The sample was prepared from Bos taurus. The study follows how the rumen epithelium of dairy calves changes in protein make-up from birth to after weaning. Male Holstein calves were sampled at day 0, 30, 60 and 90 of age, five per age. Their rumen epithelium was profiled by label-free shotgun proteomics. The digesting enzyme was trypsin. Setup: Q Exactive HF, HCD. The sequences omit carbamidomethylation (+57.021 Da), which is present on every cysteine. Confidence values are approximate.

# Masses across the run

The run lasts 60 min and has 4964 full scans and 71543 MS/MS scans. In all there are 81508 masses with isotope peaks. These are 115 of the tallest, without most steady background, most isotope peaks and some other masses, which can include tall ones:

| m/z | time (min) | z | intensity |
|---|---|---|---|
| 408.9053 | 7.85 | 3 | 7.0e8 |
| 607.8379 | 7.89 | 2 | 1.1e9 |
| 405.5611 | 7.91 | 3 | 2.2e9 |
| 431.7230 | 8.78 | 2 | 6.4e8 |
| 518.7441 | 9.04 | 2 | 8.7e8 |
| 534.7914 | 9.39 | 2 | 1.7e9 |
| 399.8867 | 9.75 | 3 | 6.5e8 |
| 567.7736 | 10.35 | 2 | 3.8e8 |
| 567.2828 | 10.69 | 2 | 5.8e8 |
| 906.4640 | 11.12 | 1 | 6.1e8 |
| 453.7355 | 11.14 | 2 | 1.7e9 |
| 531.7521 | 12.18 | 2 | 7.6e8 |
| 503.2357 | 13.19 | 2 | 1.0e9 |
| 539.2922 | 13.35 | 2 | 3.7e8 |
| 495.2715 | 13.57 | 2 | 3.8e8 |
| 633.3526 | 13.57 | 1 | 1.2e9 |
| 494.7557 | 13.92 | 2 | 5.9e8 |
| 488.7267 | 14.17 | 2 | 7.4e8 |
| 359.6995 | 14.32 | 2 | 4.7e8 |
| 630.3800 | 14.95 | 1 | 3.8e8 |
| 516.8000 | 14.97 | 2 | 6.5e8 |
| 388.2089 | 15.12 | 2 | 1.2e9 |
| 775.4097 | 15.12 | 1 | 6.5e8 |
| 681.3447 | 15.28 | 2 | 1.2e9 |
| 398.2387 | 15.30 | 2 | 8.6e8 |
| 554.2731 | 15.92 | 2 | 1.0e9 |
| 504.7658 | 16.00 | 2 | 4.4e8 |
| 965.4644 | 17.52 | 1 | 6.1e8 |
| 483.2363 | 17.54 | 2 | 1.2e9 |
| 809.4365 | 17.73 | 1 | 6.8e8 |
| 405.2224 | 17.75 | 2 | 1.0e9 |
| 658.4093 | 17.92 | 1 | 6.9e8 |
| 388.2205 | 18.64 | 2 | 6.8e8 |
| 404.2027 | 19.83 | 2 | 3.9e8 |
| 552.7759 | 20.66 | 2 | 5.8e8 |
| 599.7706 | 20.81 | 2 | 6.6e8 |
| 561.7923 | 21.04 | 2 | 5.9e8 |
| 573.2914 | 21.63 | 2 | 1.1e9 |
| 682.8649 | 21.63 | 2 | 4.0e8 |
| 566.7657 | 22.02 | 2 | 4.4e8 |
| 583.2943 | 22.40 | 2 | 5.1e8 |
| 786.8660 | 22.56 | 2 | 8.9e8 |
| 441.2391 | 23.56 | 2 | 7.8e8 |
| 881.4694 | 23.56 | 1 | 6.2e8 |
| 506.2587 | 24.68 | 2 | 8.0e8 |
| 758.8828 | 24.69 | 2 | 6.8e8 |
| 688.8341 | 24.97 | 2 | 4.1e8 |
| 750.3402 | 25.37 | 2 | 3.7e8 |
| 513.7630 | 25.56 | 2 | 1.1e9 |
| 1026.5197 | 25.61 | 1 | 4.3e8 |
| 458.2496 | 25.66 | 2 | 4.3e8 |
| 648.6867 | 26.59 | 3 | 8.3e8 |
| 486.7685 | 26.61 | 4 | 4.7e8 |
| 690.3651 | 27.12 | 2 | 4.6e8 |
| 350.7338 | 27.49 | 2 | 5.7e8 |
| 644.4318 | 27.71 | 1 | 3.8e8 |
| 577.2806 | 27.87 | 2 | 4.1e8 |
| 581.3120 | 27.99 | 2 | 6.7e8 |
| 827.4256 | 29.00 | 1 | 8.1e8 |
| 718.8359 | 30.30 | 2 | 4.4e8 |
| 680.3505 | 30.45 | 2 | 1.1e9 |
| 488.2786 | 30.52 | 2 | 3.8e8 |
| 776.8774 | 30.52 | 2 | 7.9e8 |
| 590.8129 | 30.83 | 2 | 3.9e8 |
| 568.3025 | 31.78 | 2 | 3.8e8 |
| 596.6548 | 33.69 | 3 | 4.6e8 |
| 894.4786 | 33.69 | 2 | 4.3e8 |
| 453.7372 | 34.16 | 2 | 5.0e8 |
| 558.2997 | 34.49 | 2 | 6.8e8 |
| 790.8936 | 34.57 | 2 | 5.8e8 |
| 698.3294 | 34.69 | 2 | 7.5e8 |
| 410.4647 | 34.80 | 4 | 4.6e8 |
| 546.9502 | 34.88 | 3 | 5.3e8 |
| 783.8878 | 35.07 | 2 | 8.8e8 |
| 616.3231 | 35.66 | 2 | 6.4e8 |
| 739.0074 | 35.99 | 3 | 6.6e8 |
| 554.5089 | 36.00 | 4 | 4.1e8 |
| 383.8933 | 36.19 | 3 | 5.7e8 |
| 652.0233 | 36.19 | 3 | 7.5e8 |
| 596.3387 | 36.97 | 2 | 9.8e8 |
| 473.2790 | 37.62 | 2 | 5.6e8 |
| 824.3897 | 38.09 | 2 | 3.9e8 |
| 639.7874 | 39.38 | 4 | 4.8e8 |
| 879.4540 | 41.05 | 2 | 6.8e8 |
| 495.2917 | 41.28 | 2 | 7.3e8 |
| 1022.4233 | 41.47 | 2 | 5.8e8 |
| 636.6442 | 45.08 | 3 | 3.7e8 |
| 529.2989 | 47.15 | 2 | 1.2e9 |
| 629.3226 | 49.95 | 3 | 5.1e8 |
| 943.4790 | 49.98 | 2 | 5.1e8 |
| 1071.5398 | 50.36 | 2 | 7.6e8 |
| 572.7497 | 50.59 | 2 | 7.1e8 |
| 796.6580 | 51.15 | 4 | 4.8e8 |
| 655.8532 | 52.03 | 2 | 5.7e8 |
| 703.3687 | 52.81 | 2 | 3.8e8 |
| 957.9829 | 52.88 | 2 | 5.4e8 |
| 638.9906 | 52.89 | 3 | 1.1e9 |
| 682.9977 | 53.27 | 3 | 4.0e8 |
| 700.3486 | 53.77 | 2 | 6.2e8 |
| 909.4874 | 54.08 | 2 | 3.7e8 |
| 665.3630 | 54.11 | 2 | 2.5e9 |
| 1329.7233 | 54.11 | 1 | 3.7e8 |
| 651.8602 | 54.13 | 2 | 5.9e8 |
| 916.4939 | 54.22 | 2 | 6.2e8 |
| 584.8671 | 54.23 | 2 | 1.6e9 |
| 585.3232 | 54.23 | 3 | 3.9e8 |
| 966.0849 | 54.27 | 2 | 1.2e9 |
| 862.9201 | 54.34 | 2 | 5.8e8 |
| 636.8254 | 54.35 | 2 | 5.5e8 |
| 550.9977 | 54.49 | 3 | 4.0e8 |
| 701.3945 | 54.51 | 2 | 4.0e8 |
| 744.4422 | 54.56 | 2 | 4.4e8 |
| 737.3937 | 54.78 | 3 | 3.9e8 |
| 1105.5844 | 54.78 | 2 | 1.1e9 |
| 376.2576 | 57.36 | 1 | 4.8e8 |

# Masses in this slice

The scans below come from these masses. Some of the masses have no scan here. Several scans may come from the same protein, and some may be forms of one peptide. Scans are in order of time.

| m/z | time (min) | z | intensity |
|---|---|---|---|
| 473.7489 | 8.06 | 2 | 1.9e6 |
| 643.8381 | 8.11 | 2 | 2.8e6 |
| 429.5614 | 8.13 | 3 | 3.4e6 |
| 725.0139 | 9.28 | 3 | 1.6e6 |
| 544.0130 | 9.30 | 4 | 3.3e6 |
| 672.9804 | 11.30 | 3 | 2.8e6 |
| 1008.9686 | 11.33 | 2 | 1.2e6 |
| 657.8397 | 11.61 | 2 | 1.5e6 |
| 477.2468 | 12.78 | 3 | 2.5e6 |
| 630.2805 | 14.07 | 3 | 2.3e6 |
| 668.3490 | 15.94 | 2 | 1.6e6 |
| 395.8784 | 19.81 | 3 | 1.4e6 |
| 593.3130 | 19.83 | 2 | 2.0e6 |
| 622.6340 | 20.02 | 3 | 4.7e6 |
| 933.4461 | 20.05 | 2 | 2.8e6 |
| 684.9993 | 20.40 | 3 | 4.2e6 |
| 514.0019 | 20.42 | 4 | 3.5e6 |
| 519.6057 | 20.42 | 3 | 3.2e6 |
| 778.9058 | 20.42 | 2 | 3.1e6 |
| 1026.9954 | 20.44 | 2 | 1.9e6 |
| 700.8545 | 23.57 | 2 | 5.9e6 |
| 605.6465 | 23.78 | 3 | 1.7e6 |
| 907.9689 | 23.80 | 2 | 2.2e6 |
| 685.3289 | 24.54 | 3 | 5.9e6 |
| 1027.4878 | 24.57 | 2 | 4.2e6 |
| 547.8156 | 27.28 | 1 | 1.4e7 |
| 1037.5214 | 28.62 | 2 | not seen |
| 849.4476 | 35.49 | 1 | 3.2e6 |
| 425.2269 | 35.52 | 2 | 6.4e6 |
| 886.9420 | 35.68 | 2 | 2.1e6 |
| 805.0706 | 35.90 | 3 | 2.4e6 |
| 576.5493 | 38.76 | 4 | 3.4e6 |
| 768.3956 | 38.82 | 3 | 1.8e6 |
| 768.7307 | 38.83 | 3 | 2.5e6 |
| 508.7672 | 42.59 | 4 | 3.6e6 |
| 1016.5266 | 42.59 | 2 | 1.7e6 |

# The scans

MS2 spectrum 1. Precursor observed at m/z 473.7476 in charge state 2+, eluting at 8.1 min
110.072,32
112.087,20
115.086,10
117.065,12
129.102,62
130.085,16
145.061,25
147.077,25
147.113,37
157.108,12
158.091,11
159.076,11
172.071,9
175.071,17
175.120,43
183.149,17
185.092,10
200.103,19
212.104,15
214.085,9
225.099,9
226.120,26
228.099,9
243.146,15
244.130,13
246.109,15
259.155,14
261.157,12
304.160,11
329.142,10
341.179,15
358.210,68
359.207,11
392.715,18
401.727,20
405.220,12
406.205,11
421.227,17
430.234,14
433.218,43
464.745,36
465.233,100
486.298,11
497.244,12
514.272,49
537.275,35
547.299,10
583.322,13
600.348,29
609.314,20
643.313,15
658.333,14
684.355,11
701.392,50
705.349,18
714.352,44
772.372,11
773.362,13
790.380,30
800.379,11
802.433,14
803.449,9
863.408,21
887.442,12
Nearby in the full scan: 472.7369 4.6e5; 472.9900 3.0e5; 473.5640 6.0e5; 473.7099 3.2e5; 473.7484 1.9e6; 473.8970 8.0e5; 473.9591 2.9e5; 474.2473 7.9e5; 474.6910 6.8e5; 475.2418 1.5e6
Fragment matches: y1 (175.120), y4 (514.272), y5 (643.313), y6 (790.380), b3 (433.218), b5 (658.333), b6 (772.372), y1-H2O (157.108), y1-NH3 (158.091), y4-NH3 (497.244), y6-NH3 (773.362), a3 (405.220), p-H2O++ (464.745), p-NH3++ (465.233), imm. R-NH3 (112.087)
Putative IDs:
- RFEPQNR: 0.99

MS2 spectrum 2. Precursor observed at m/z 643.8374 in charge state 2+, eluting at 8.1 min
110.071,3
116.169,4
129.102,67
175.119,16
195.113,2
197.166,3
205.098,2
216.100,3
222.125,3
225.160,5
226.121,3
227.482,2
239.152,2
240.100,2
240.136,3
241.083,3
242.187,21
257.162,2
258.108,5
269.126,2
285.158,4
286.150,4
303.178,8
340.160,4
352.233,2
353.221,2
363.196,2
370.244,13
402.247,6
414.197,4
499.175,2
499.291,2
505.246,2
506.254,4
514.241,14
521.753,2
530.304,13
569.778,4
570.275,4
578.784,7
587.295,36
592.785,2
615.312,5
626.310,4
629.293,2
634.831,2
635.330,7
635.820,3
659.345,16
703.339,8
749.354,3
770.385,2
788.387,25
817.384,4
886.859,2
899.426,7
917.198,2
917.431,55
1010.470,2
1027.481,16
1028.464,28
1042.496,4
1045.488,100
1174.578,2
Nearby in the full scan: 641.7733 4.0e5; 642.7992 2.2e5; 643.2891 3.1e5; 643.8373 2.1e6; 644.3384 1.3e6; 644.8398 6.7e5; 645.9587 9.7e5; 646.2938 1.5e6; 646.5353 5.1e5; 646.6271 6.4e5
Fragment matches: y1 (175.119), y2 (303.178), y3 (402.247), y4 (530.304), y5 (659.345), y6 (788.387), y7 (917.431), y8 (1045.488), y9++ (587.295), b2 (242.187), b3 (370.244), b4 (499.291), y2-NH3 (286.150), y6-H2O (770.385), y7-H2O (899.426), y8-H2O (1027.481), y8-NH3 (1028.464), y8-H2O++ (514.241), y9-NH3++ (578.784), b2-NH3 (225.160), b3-H2O (352.233), b3-NH3 (353.221), p-H2O++ (634.831), p-NH3++ (635.330), int(KQ) (257.162), int(QE) (258.108)
Putative IDs:
- LKQEEEQVQR: 0.99

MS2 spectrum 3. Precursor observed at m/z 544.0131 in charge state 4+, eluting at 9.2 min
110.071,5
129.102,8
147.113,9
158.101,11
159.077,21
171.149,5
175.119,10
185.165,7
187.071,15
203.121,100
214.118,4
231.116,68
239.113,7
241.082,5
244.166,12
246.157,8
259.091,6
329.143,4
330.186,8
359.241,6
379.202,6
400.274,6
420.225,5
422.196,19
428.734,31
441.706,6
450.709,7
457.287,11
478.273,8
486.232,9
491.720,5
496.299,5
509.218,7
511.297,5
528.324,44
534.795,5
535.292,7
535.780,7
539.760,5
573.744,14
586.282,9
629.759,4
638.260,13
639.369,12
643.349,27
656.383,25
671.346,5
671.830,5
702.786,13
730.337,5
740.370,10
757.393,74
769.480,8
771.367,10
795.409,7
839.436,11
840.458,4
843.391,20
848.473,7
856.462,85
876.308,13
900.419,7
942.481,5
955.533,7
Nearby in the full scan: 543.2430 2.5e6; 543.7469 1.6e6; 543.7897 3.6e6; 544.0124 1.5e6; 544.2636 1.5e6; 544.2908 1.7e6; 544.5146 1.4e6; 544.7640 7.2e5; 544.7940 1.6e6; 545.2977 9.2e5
Fragment matches: y1 (147.113), y2 (244.166), y3 (400.274), y4 (528.324), y5 (656.383), y6 (769.480), y11++ (671.830), b5 (671.346), b8++ (509.218), b9++ (573.744), b10++ (638.260), b11++ (702.786), y1-H2O (129.102), y4-NH3 (511.297), b10-NH3++ (629.759), a5 (643.349), p-NH3++++ (539.760)
Putative IDs:
- RKQEECGEEEELQQRPK: 0.99

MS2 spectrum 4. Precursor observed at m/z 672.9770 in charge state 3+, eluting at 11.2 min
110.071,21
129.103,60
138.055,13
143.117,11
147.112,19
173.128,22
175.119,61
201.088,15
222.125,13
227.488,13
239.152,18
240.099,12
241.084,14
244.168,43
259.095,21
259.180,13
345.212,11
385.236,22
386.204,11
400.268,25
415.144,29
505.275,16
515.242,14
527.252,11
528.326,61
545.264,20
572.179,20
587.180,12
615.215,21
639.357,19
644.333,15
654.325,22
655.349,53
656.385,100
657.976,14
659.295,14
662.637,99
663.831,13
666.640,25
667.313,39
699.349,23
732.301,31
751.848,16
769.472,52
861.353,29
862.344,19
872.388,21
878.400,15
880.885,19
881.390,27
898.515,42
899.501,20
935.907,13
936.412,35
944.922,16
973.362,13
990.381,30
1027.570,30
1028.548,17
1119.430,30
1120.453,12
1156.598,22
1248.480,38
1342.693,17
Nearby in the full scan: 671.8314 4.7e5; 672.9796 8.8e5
Compared with scan 3, the neutral mass is about 156.11 Da lighter. Recurring here: scan 3's y1, y2, y3, y4, y5 and y6. Shifted by that mass: scan 3's b5 to 515.242 (b4 here).
Fragment matches: y1 (147.112), y2 (244.168), y3 (400.268), y4 (528.326), y5 (656.385), y6 (769.472), y6++ (385.236), y7 (898.515), y8 (1027.570), y9 (1156.598), y12++ (751.848), y14++ (880.885), y15++ (944.922), b3 (386.204), b4 (515.242), b6 (732.301), b7 (861.353), b8 (990.381), b9 (1119.430), b10 (1248.480), b15++ (935.907), y1-H2O (129.103), y5-NH3 (639.357), y8-H2O++ (505.275), y14-NH3++ (872.388), y15-NH3++ (936.412), b2-H2O (239.152), b8-NH3 (973.362), b14-H2O++ (878.400), p-NH3+++ (667.313), int(EE-H2O) (241.084), int(EE) (259.095), y14++ isotope (881.390)
Putative IDs:
- KQEECGEEEELQQRPK: 0.99

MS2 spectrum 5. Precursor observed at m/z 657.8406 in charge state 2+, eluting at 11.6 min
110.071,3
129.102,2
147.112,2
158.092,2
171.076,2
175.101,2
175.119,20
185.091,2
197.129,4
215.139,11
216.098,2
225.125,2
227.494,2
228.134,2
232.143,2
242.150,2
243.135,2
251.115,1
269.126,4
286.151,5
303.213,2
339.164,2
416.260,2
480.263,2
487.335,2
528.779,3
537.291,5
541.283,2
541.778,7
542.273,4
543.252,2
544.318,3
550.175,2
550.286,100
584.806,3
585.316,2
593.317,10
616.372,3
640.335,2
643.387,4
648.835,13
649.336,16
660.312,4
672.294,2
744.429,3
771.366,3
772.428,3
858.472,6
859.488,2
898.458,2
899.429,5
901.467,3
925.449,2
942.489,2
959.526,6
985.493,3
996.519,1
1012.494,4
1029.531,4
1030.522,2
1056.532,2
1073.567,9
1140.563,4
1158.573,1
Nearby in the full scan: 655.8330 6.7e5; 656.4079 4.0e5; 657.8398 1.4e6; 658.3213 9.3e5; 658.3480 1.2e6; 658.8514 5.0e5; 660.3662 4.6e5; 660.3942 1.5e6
Fragment matches: y1 (175.119), y3 (416.260), y4 (544.318), y5 (643.387), y6 (772.428), y7 (901.467), y8 (1029.531), y9++ (593.317), b2 (286.151), b4 (543.252), b5 (672.294), b6 (771.366), b7 (899.429), b8 (1012.494), b9 (1140.563), y1-NH3 (158.092), y9-NH3++ (584.806), b2-NH3 (269.126), p-H2O++ (648.835), p-NH3++ (649.336)
Putative IDs:
- ERQEEVQLQR: 0.99

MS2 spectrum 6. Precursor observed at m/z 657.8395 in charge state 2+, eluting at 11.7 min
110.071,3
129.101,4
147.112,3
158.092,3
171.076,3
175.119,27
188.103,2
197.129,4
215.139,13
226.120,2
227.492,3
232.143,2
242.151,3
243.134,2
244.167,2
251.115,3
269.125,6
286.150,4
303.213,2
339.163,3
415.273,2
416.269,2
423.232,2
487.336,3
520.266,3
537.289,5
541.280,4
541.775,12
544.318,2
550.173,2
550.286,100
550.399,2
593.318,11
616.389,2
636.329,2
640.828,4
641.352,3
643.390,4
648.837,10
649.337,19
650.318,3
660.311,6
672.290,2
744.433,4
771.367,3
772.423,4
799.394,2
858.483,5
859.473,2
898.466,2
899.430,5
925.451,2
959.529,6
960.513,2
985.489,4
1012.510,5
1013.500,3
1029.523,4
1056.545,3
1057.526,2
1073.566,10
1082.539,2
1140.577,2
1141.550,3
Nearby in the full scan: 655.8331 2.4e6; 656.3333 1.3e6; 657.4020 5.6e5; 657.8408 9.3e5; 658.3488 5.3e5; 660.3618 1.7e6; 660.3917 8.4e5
Same precursor as scan 5 and at about the same time. Shared peaks include that scan's b9, y1, y3, y4, y5, y6, y8 and y9++.
Fragment matches: y1 (175.119), y3 (416.269), y4 (544.318), y5 (643.390), y6 (772.423), y8 (1029.523), y9++ (593.318), b2 (286.150), b5 (672.290), b6 (771.367), b7 (899.430), b8 (1012.510), b9 (1140.577), y1-NH3 (158.092), b2-NH3 (269.125), p-H2O++ (648.837), p-NH3++ (649.337)
Putative IDs:
- ERQEEVQLQR: 0.99

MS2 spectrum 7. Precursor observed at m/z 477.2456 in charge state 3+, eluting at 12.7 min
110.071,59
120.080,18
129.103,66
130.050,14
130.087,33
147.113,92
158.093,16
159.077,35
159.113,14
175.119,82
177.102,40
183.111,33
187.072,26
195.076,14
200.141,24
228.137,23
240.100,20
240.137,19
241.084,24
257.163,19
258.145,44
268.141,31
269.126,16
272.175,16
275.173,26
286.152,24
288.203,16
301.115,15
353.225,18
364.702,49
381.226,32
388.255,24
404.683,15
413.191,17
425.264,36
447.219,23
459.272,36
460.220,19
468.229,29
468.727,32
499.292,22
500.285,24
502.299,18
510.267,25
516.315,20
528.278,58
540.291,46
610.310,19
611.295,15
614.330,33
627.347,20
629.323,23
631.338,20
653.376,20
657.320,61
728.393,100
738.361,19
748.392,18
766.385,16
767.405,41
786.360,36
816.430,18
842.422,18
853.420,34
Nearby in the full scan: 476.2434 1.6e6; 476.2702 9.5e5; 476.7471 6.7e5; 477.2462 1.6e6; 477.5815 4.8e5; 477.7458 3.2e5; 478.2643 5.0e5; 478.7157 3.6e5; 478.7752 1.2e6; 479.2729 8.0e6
Fragment matches: y1 (147.113), y2 (275.173), y3 (388.255), y4 (516.315), b2 (286.152), b4 (528.278), b5 (657.320), b6 (786.360), y1-H2O (129.103), y1-NH3 (130.087), y2-H2O (257.163), y2-NH3 (258.145), y4-NH3 (499.292), y5-NH3 (627.347), b2-H2O (268.141), b2-NH3 (269.126), b3-H2O (381.226), b4-H2O (510.267), a4 (500.285), a5 (629.323)
Putative IDs:
- ERLEEEQQLQK: 0.99
Another precursor seems to contribute: GENLDHLR (2+), giving y1 (175.119), b2 (187.072), y2 (288.203), b3 (301.115), y3 (425.264), y4 (540.291), y5 (653.376)

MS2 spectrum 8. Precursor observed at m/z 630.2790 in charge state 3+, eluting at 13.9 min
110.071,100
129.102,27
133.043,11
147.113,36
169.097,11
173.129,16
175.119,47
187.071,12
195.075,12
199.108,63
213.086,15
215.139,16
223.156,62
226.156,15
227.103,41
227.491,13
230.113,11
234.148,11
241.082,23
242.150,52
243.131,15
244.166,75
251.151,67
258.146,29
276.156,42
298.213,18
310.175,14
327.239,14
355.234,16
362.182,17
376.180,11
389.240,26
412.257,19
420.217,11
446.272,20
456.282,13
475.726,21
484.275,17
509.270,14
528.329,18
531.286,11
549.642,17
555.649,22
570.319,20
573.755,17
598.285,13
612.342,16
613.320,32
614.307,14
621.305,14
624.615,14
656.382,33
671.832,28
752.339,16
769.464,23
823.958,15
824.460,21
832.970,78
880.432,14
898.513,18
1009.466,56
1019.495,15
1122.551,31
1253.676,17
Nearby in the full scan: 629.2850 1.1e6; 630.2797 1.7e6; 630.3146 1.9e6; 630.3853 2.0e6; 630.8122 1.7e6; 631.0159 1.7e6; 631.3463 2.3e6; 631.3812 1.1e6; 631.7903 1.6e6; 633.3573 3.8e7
Against scan 4, this peptide measures about 128.09 Da lighter. Recurring here: that scan's y1, y2, y4, y5, y6 and y7.
Fragment matches: y1 (147.113), y2 (244.166), y4 (528.329), y5 (656.382), y6 (769.464), y7 (898.513), y11++ (671.832), y1-H2O (129.102), y2-H2O (226.156), b2-NH3 (241.082), a2 (230.113), p-NH3+++ (624.615), imm. C(cam) (133.043)
Putative IDs:
- QEECGEEEELQQRPK: 0.99

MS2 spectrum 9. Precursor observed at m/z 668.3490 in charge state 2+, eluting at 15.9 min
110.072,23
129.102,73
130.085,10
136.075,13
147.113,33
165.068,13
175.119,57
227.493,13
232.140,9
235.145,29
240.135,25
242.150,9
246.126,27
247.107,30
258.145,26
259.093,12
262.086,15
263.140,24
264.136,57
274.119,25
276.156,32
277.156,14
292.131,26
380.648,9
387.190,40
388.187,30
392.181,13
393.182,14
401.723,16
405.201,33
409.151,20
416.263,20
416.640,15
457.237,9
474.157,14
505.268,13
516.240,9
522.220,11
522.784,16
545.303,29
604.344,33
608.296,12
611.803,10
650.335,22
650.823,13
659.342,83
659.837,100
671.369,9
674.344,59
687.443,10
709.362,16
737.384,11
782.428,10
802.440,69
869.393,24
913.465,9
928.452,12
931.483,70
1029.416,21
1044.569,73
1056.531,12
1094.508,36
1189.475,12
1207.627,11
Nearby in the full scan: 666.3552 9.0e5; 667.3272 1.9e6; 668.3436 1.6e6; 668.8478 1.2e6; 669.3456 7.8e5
Fragment matches: y1 (175.119), y3 (416.263), y4 (545.303), y5 (674.344), y6 (802.440), y6++ (401.723), y7 (931.483), y8 (1044.569), y8++ (522.784), y9 (1207.627), b2 (292.131), y7-H2O (913.465), y7-H2O++ (457.237), b2-H2O (274.119), b3-NH3 (388.187), b4-H2O (516.240), b6-H2O++ (387.190), a2 (264.136), p-H2O++ (659.342), p-NH3++ (659.837), int(EK-H2O) (240.135), int(LQ) (242.150), int(EK) (258.145), int(EE) (259.093), int(YL) (277.156), imm. Y (136.075)
Putative IDs:
- QYLEKEELQR: 0.99

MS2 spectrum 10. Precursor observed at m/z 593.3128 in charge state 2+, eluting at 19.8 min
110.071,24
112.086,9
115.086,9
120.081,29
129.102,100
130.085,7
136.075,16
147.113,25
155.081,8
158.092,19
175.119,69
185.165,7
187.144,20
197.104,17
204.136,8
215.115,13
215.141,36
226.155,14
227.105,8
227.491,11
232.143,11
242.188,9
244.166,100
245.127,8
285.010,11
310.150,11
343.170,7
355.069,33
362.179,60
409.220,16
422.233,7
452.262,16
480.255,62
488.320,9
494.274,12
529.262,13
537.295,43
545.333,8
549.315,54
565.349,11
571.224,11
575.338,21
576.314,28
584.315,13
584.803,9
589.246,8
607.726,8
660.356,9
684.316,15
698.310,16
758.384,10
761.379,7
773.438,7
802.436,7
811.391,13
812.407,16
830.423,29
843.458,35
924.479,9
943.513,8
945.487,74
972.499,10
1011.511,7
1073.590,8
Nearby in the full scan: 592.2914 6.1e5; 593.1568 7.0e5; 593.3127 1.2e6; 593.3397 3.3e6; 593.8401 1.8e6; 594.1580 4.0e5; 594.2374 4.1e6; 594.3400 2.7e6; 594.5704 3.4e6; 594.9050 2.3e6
Fragment matches: y1 (175.119), y4 (488.320), y7 (843.458), y7++ (422.233), y8 (972.499), b3 (343.170), b6 (698.310), b7 (811.391), b8 (924.479), b9 (1011.511), y1-NH3 (158.092), y2-NH3 (245.127), b2-NH3 (197.104), p-H2O++ (584.315), p-NH3++ (584.803), imm. R-NH3 (112.086)
Putative IDs:
- GREPEELLSR: 0.99
Another precursor seems to contribute: IKGDLDTSIPK (2+), giving y1 (147.113), b2 (242.188), y2 (244.166), y5 (545.333), y6 (660.356), y7 (773.438), b8 (830.423), b9 (943.513), y9 (945.487), y10 (1073.590)

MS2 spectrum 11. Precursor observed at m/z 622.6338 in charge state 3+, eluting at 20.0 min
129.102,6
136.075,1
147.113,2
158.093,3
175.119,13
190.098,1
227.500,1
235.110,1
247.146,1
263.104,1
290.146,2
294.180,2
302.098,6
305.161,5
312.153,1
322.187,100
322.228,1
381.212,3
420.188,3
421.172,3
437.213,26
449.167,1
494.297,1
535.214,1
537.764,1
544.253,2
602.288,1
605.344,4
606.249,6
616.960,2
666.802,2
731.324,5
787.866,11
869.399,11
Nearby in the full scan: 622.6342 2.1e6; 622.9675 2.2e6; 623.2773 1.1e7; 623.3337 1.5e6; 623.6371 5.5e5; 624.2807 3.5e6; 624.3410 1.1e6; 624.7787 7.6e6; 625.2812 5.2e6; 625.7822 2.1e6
Fragment matches: y1 (175.119), y2 (290.146), y8++ (537.764), y9++ (602.288), y10++ (666.802), y11++ (731.324), y12++ (787.866), y13++ (869.399), y1-NH3 (158.093), p-NH3+++ (616.960), imm. Y (136.075)
Putative IDs:
- KYLEEEELQREEDR: 0.99

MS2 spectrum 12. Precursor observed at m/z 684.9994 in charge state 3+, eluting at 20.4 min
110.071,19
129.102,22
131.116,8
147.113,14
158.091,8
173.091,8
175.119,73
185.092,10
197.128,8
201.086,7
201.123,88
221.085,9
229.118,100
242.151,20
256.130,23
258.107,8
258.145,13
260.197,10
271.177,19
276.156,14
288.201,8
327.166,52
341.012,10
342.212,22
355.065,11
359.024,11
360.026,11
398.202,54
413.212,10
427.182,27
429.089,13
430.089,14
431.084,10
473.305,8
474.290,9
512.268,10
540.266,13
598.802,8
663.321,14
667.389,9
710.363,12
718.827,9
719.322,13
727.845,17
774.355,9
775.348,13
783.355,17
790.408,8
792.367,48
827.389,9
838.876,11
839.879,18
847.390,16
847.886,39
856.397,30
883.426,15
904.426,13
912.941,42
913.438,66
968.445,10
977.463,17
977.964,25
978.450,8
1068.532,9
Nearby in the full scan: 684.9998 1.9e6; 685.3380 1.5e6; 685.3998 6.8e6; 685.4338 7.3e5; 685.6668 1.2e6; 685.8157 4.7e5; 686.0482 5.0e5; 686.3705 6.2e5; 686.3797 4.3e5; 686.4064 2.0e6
Fragment matches: y1 (147.113), y2 (276.156), y3 (413.212), y6 (827.389), y8 (1068.532), y9++ (598.802), y10++ (663.321), y11++ (727.845), y12++ (792.367), y13++ (856.397), y14++ (912.941), y15++ (977.463), b2 (229.118), y1-H2O (129.102), y2-H2O (258.145), y11-NH3++ (719.322), y12-H2O++ (783.355), y13-H2O++ (847.390), y13-NH3++ (847.886), y14-NH3++ (904.426), y15-H2O++ (968.445), a2 (201.123), int(LQ) (242.151), int(QE) (258.107), imm. H (110.071), y14++ isotope (913.438), y15++ isotope (977.964)
Putative IDs:
- VELQEEEQLQREEHEK: 0.99

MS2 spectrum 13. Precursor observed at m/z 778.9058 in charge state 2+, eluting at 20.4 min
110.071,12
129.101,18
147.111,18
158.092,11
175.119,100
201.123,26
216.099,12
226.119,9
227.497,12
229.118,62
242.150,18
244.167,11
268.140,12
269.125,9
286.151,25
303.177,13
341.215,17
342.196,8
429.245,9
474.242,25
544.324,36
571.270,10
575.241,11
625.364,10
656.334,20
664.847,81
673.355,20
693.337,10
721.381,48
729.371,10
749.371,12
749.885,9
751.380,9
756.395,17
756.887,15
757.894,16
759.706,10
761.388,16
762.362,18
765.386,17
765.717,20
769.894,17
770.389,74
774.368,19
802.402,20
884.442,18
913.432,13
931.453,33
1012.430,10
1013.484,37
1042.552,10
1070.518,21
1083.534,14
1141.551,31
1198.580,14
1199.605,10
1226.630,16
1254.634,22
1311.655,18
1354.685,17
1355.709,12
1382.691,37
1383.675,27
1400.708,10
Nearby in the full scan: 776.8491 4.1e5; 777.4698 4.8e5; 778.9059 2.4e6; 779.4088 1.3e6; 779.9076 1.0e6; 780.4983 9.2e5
Fragment matches: y1 (175.119), y2 (303.177), y4 (544.324), y5 (673.355), y6 (802.402), y7 (931.453), y10++ (664.847), y11++ (729.371), b2 (229.118), b3 (342.196), b7 (884.442), b8 (1013.484), b9 (1141.551), b9++ (571.270), b10 (1254.634), b11 (1382.691), y1-NH3 (158.092), y2-NH3 (286.151), y5-NH3 (656.334), y7-H2O (913.432), y8-NH3 (1070.518), y9-NH3 (1198.580), y10-NH3 (1311.655), a2 (201.123), a10 (1226.630), a11 (1354.685), p-H2O++ (769.894), p-NH3++ (770.389), int(LQ) (242.150)
Putative IDs:
- VELQREEEQLQR: 0.99

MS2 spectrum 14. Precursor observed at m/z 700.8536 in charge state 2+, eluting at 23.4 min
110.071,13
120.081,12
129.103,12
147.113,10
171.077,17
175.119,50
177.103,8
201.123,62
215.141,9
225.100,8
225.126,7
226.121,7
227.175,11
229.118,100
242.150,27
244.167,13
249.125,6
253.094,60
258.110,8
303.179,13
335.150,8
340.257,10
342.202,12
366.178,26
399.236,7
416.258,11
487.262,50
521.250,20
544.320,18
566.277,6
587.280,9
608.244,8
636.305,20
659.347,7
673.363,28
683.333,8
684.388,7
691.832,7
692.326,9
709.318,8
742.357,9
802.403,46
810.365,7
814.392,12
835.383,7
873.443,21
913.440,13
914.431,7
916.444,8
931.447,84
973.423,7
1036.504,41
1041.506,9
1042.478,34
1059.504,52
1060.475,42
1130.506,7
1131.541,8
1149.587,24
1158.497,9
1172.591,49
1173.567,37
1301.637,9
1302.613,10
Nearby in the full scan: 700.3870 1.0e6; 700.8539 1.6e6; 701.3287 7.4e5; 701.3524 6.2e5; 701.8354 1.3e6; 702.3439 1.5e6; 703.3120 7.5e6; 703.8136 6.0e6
Fragment matches: y1 (175.119), y2 (303.179), y3 (416.258), y4 (544.320), y5 (673.363), y6 (802.403), y7 (931.447), y8 (1059.504), y9 (1172.591), y10 (1301.637), b2 (229.118), b3 (342.202), y3-NH3 (399.236), y7-H2O (913.440), y8-NH3 (1042.478), y8-H2O++ (521.250), a2 (201.123), int(LQ) (242.150), int(QE) (258.110)
Putative IDs:
- VELQEEEQLQR: 0.99
Another precursor seems to contribute: DHLYGTLDPNTR (2+), giving b2 (253.094), b3 (366.178), y4 (487.262), y8 (873.443), y9 (1036.504), y10 (1149.587)

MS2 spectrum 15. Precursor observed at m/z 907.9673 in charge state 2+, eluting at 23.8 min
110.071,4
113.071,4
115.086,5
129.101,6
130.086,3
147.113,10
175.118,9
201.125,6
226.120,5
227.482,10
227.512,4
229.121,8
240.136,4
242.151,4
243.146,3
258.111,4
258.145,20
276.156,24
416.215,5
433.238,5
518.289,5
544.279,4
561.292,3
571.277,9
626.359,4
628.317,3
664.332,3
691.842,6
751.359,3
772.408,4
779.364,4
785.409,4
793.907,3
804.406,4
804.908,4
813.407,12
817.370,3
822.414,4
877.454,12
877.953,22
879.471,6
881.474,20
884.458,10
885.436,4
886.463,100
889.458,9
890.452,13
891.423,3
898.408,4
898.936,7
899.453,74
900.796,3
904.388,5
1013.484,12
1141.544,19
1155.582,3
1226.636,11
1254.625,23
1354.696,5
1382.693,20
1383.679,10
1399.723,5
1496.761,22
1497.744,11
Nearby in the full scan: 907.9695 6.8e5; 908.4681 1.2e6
Compared with scan 13, this peptide measures about 258.12 Da heavier. Recurring here: that scan's b2, b7, b8, b9, b9++, b10 and b11. Moved by the same mass, divided by the ion's charge: that scan's y1 to 433.238 (y3 here), y2 to 561.292 (y4 here), y10++ to 793.907 (y12++ here).
Fragment matches: y1 (147.113), y2 (276.156), y3 (433.238), y4 (561.292), y12++ (793.907), b2 (229.121), b5 (626.359), b7 (884.458), b8 (1013.484), b9 (1141.544), b9++ (571.277), b10 (1254.625), b11 (1382.693), b11++ (691.842), y1-H2O (129.101), y1-NH3 (130.086), y2-H2O (258.145), y3-NH3 (416.215), y4-NH3 (544.279), y6-NH3 (785.409), y10-H2O++ (664.332), a2 (201.125), a10 (1226.636), a11 (1354.696), p-NH3++ (899.453), int(LQ) (242.151)
Putative IDs:
- VELQREEEQLQR(+0.98)EK: 0.90

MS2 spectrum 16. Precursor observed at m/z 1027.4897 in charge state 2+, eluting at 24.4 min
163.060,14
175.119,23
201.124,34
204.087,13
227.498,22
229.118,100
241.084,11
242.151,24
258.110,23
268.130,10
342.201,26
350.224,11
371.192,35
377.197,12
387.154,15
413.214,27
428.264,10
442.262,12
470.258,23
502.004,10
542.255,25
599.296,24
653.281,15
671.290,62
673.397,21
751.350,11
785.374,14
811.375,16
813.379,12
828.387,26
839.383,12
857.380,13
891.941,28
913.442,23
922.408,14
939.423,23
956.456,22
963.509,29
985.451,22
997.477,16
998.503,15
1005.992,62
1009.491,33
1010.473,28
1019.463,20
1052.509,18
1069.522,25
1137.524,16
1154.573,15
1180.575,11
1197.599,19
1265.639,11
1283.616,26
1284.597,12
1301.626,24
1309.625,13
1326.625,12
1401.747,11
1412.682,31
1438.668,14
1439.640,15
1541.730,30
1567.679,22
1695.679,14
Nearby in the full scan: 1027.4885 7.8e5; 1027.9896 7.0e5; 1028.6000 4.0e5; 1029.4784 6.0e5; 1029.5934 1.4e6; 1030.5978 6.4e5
Relative to scan 12, the neutral mass is about 0.99 Da heavier. The peaks in common include scan 12's b2 and y3. Moved by the same mass, divided by the ion's charge: that scan's y6 to 828.387, y8 to 1069.522, y14++ to 913.442.
Fragment matches: y3 (413.214), y4 (542.255), y5 (671.290), y6 (828.387), y7 (956.456), y8 (1069.522), y9 (1197.599), y10 (1326.625), y14++ (913.442), b2 (229.118), b3 (342.201), b4 (470.258), b5 (599.296), b7 (857.380), b8 (985.451), y5-H2O (653.281), y7-NH3 (939.423), y8-NH3 (1052.509), y9-NH3 (1180.575), y10-NH3 (1309.625), y11-NH3 (1438.668), y12-NH3 (1567.679), b7-H2O (839.383), a2 (201.124), a4 (442.262), int(LQ) (242.151), int(QE) (258.110), int(ELQ) (371.192)
Putative IDs:
- VELQEEEQLQR(+0.98)EEHEK: 0.90

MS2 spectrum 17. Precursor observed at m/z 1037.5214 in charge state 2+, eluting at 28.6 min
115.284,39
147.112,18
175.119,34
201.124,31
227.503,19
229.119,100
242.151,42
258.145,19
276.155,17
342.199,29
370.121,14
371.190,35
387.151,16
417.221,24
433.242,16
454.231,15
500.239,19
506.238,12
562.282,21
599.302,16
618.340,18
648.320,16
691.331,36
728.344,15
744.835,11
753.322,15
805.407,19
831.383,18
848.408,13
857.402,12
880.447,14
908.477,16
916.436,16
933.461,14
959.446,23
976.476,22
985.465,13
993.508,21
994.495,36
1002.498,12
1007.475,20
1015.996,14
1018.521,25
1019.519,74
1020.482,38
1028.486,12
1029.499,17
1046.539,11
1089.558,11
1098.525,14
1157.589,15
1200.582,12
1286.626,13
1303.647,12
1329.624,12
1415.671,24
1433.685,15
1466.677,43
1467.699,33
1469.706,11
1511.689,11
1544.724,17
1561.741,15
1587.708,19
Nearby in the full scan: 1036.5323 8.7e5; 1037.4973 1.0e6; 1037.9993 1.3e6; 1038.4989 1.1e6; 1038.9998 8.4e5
Fragment matches: y1 (147.112), y2 (276.155), b2 (229.119), b3 (342.199), b5 (599.302), b6 (728.344), b7 (857.402), b9 (1098.525), y2-H2O (258.145), a2 (201.124), int(ELQ) (371.190), int(QEE) (387.151)
Putative IDs:
- VELQEEEQLQREEREK picked at isotope +2: 0.99

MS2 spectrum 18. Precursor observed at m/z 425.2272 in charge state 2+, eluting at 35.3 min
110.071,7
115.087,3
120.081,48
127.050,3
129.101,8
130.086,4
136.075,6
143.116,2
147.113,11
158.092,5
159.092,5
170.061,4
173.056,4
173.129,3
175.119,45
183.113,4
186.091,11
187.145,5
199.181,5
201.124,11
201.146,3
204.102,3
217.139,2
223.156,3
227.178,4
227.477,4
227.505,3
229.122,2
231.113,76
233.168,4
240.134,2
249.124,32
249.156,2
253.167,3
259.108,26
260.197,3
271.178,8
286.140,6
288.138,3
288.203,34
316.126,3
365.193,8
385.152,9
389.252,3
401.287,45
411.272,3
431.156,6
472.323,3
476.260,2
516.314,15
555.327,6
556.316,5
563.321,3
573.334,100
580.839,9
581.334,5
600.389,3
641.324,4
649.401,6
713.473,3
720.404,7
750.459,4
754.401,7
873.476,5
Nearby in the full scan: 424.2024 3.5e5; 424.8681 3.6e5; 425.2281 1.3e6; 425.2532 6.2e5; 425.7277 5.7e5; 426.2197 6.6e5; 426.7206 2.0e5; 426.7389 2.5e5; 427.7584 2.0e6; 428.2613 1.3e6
Fragment matches: y1 (175.119), y2 (288.203), y3 (401.287), y4 (516.314), y5 (573.334), y6 (720.404), y1-NH3 (158.092), y2-NH3 (271.178), y5-H2O (555.327), b2-H2O (259.108), b3-H2O (316.126), b4-H2O (431.156), a2 (249.124), int(GD) (173.056), int(IL-CO) (199.181), int(IL) (227.178), int(GDI) (286.140), imm. F (120.081)
Putative IDs:
- EFGDILR: 0.99

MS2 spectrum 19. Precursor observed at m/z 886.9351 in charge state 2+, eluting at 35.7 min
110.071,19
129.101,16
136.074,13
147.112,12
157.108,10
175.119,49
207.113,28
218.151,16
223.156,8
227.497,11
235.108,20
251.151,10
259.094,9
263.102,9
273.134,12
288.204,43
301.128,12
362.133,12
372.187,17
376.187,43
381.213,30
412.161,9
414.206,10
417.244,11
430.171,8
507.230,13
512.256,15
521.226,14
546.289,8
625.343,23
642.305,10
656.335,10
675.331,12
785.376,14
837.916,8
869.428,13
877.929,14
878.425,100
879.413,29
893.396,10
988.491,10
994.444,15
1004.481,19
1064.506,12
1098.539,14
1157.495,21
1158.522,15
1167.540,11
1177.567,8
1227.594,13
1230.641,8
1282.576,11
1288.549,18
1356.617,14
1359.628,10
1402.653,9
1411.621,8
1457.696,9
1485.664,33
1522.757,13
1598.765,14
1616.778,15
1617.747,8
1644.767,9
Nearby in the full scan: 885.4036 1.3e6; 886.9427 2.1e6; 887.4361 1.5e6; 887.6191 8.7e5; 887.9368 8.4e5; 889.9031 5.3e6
Fragment matches: y1 (175.119), y2 (288.204), y3 (417.244), y4 (546.289), y5 (675.331), y8 (988.491), y13 (1616.778), b3 (414.206), b5 (656.335), b6 (785.376), b9 (1098.539), b10 (1227.594), b11 (1356.617), b12 (1485.664), b13 (1598.765), y1-H2O (157.108), p-H2O++ (877.929), p-NH3++ (878.425)
Putative IDs:
- RQELEELAEEEELR: 0.99

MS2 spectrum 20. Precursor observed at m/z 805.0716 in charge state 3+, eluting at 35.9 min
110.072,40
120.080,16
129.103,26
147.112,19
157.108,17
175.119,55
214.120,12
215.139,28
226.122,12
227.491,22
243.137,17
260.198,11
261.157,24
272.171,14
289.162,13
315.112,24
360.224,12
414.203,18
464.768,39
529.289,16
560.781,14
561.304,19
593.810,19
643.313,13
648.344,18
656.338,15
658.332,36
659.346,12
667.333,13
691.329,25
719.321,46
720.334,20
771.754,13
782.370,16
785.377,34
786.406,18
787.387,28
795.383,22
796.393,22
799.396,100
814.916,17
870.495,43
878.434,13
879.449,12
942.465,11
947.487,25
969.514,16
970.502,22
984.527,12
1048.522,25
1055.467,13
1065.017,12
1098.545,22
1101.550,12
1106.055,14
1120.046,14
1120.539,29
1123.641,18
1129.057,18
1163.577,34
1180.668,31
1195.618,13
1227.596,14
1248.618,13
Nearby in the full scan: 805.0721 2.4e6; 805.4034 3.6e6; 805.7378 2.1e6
Relative to scan 19, the neutral mass is about 640.34 Da heavier. The peaks in common include scan 19's b3, b5, b6, b9, b10 and y1.
Fragment matches: y1 (175.119), y5 (659.346), y7++ (464.768), y8++ (529.289), y9++ (593.810), y10++ (658.332), y13++ (814.916), y14++ (879.449), y16+++ (667.333), y17++ (1065.017), y18++ (1129.057), b3 (414.203), b5 (656.338), b6 (785.377), b8 (969.514), b9 (1098.545), b10 (1227.596), b15++ (942.465), b18++ (1120.046), y1-H2O (157.108), y18-NH3++ (1120.539), p-NH3+++ (799.396)
Putative IDs:
- RQELEELAEEEELREQQVR: 0.99

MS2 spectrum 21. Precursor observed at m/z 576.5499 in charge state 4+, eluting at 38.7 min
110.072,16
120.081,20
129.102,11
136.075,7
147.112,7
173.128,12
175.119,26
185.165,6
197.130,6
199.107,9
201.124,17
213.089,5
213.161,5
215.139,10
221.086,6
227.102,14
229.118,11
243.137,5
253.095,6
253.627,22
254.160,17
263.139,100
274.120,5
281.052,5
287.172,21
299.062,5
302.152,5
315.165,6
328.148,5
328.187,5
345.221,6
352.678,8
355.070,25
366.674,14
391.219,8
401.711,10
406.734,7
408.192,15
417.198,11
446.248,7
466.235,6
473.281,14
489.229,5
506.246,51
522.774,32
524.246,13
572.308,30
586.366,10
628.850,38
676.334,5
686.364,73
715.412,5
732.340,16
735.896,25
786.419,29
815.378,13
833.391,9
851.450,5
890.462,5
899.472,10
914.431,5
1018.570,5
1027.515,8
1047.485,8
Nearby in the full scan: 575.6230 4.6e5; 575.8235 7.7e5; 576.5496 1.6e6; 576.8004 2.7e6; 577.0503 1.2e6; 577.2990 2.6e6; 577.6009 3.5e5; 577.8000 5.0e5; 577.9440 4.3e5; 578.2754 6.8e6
Fragment matches: y1 (175.119), y3 (446.248), y6++ (401.711), y7++ (466.235), y8++ (522.774), y9++ (572.308), y10++ (628.850), y11++ (686.364), y12++ (735.896), y13++ (786.419), y15++ (899.472), b2 (254.160), b3 (391.219), b4 (506.246), b4++ (253.627), b5++ (302.152), b6 (732.340), b6++ (366.674), b7 (833.391), b7++ (417.198), b9 (1047.485), b9++ (524.246), y8-NH3 (1027.515), y15-H2O++ (890.462), b7-H2O (815.378), b7-H2O++ (408.192), int(TV-CO) (173.128), int(LV-CO) (185.165), int(PE-CO) (199.107), int(TV) (201.124), int(DP) (213.089), int(LV) (213.161), int(PE) (227.102), int(DL) (229.118), int(PET) (328.148), int(VDL) (328.187), imm. H (110.072)
Putative IDs:
- RPHDPETVDLVLELQDRDR: 0.99
Another precursor seems to contribute: KYGVVLDEIKPSSAPELQAVR (4+), giving y3 (345.221), y4 (473.281), y5 (586.366), y6 (715.412)

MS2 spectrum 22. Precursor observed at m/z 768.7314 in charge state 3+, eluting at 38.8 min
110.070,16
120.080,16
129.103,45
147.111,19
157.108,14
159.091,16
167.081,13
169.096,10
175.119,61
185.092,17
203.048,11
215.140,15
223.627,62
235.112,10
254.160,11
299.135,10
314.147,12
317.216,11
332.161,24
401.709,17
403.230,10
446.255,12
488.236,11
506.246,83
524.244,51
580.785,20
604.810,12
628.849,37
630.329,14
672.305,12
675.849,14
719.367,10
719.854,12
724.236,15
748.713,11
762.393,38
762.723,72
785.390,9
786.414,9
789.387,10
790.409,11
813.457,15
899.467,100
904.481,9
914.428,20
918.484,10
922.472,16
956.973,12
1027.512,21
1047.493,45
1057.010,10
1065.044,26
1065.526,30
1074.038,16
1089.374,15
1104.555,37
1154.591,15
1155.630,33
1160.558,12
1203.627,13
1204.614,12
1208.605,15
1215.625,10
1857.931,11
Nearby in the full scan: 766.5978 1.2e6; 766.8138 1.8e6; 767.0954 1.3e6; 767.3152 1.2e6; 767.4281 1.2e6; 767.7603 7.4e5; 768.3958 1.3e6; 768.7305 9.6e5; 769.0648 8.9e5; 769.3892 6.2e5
Fragment matches: y1 (175.119), y3 (446.255), y3++ (223.627), y6++ (401.709), y10++ (628.849), y13++ (786.414), y15++ (899.467), y16++ (956.973), y18++ (1074.038), b2 (254.160), b4 (506.246), b9 (1047.493), b9++ (524.244), b10 (1160.558), b10++ (580.785), b11++ (630.329), b16 (1857.931), b18++ (1065.044), y1-H2O (157.108), y5-NH3 (672.305), y6-NH3 (785.390), y7-NH3 (914.428), y8-NH3 (1027.512), y18-NH3++ (1065.526), b4-H2O (488.236), p-H2O+++ (762.393), p-NH3+++ (762.723), imm. H (110.070)
Putative IDs:
- RPHDPETVDLVLELQDRDR picked at isotope +1: 0.99

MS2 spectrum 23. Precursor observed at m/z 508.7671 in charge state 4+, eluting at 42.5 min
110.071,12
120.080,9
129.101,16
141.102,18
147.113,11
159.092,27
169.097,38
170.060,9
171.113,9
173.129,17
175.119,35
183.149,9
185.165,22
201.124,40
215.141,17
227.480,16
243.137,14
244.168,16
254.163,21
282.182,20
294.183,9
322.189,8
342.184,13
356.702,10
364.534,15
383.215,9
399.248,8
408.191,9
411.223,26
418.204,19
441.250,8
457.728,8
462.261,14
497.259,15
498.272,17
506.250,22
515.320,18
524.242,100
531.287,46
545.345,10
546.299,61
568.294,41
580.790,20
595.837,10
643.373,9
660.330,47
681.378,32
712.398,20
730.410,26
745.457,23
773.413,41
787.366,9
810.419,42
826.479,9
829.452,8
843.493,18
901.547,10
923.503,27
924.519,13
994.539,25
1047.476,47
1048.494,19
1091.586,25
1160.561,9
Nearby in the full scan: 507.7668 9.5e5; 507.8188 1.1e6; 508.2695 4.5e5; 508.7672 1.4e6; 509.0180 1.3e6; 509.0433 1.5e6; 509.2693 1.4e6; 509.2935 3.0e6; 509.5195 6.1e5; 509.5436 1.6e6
Against scan 21, this peptide measures about 271.13 Da lighter. Shared peaks include that scan's b2, b4, b9, b9++ and y1.
Fragment matches: y1 (175.119), y3 (418.204), y4 (531.287), y5 (660.330), y6 (773.413), b2 (254.163), b4 (506.250), b9 (1047.476), b9++ (524.242), b10 (1160.561), b10++ (580.790), b7-H2O++ (408.191), b8-H2O++ (457.728), imm. H (110.071)
Putative IDs:
- RPHDPETVDLVLELQDR: 0.99
Another precursor seems to contribute: KISSVQSIVPALEIANAHR (4+), giving y3 (383.215), y4 (497.259), b5 (515.320), y5 (568.294), b6 (643.373), y6 (681.378), b7 (730.410), y7 (810.419), b8 (843.493), y8 (923.503), y9 (994.539), y10 (1091.586)

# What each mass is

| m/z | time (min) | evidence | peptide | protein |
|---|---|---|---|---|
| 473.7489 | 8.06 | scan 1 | RFEPQNR | TCHH |
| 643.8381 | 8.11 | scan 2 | LKQEEEQVQR | TCHH |
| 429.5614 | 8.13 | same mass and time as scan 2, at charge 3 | LKQEEEQVQR | TCHH |
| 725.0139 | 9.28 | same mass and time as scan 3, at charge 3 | RKQEECGEEEELQQRPK | TCHH |
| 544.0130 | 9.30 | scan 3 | RKQEECGEEEELQQRPK | TCHH |
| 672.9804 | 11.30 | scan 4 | KQEECGEEEELQQRPK | TCHH |
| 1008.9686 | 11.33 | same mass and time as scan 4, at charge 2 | KQEECGEEEELQQRPK | TCHH |
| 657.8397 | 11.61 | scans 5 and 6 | ERQEEVQLQR | TCHH |
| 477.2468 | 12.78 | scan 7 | ERLEEEQQLQK | TCHH |
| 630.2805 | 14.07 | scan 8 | QEECGEEEELQQRPK | TCHH |
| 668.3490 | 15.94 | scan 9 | QYLEKEELQR | TCHH |
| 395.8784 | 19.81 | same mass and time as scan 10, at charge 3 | GREPEELLSR | TCHH |
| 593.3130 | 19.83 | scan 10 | GREPEELLSR | TCHH |
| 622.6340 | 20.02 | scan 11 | KYLEEEELQREEDR | TCHH |
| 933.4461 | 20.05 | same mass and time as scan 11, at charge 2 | KYLEEEELQREEDR | TCHH |
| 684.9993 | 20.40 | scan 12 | VELQEEEQLQREEHEK | TCHH |
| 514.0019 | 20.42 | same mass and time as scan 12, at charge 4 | VELQEEEQLQREEHEK | TCHH |
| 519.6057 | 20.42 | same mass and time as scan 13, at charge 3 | VELQREEEQLQR | TCHH |
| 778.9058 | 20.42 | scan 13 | VELQREEEQLQR | TCHH |
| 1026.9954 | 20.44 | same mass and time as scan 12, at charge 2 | VELQEEEQLQREEHEK | TCHH |
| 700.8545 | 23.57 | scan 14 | VELQEEEQLQR | TCHH |
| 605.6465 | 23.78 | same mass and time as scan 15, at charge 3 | VELQREEEQLQR(+0.98)EK | TCHH |
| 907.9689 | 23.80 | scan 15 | VELQREEEQLQR(+0.98)EK | TCHH |
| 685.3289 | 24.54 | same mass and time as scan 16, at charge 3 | VELQEEEQLQR(+0.98)EEHEK | TCHH |
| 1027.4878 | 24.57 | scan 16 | VELQEEEQLQR(+0.98)EEHEK | TCHH |
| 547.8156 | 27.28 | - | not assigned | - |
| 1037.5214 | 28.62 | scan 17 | VELQEEEQLQREEREK picked at isotope +2 | TCHH |
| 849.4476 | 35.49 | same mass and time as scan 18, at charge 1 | EFGDILR | TCHH |
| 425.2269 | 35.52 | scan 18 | EFGDILR | TCHH |
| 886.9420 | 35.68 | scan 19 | RQELEELAEEEELR | TCHH |
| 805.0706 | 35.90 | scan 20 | RQELEELAEEEELREQQVR | TCHH |
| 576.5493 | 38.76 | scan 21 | RPHDPETVDLVLELQDRDR | TCHH |
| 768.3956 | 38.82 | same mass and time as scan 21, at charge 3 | RPHDPETVDLVLELQDRDR | TCHH |
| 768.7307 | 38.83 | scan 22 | RPHDPETVDLVLELQDRDR picked at isotope +1 | TCHH |
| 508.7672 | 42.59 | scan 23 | RPHDPETVDLVLELQDR | TCHH |
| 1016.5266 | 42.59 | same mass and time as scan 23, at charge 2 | RPHDPETVDLVLELQDR | TCHH |

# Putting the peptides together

- Scans 1, 2, 3, 4, 5, 6, 7, 8, 9, 10, 11, 12, 13, 14, 15, 16, 17, 18, 19, 20, 21, 22 and 23: 20 peptides of Trichohyalin (TCHH, A0A3Q1LZM5). These scans cover residues 40-65, 119-125, 134-152, 160-186, 215-224, 233-243, 367-376, 400-415, 423-432, 464-479, 523-536 and 563-576 of its 1414 residues.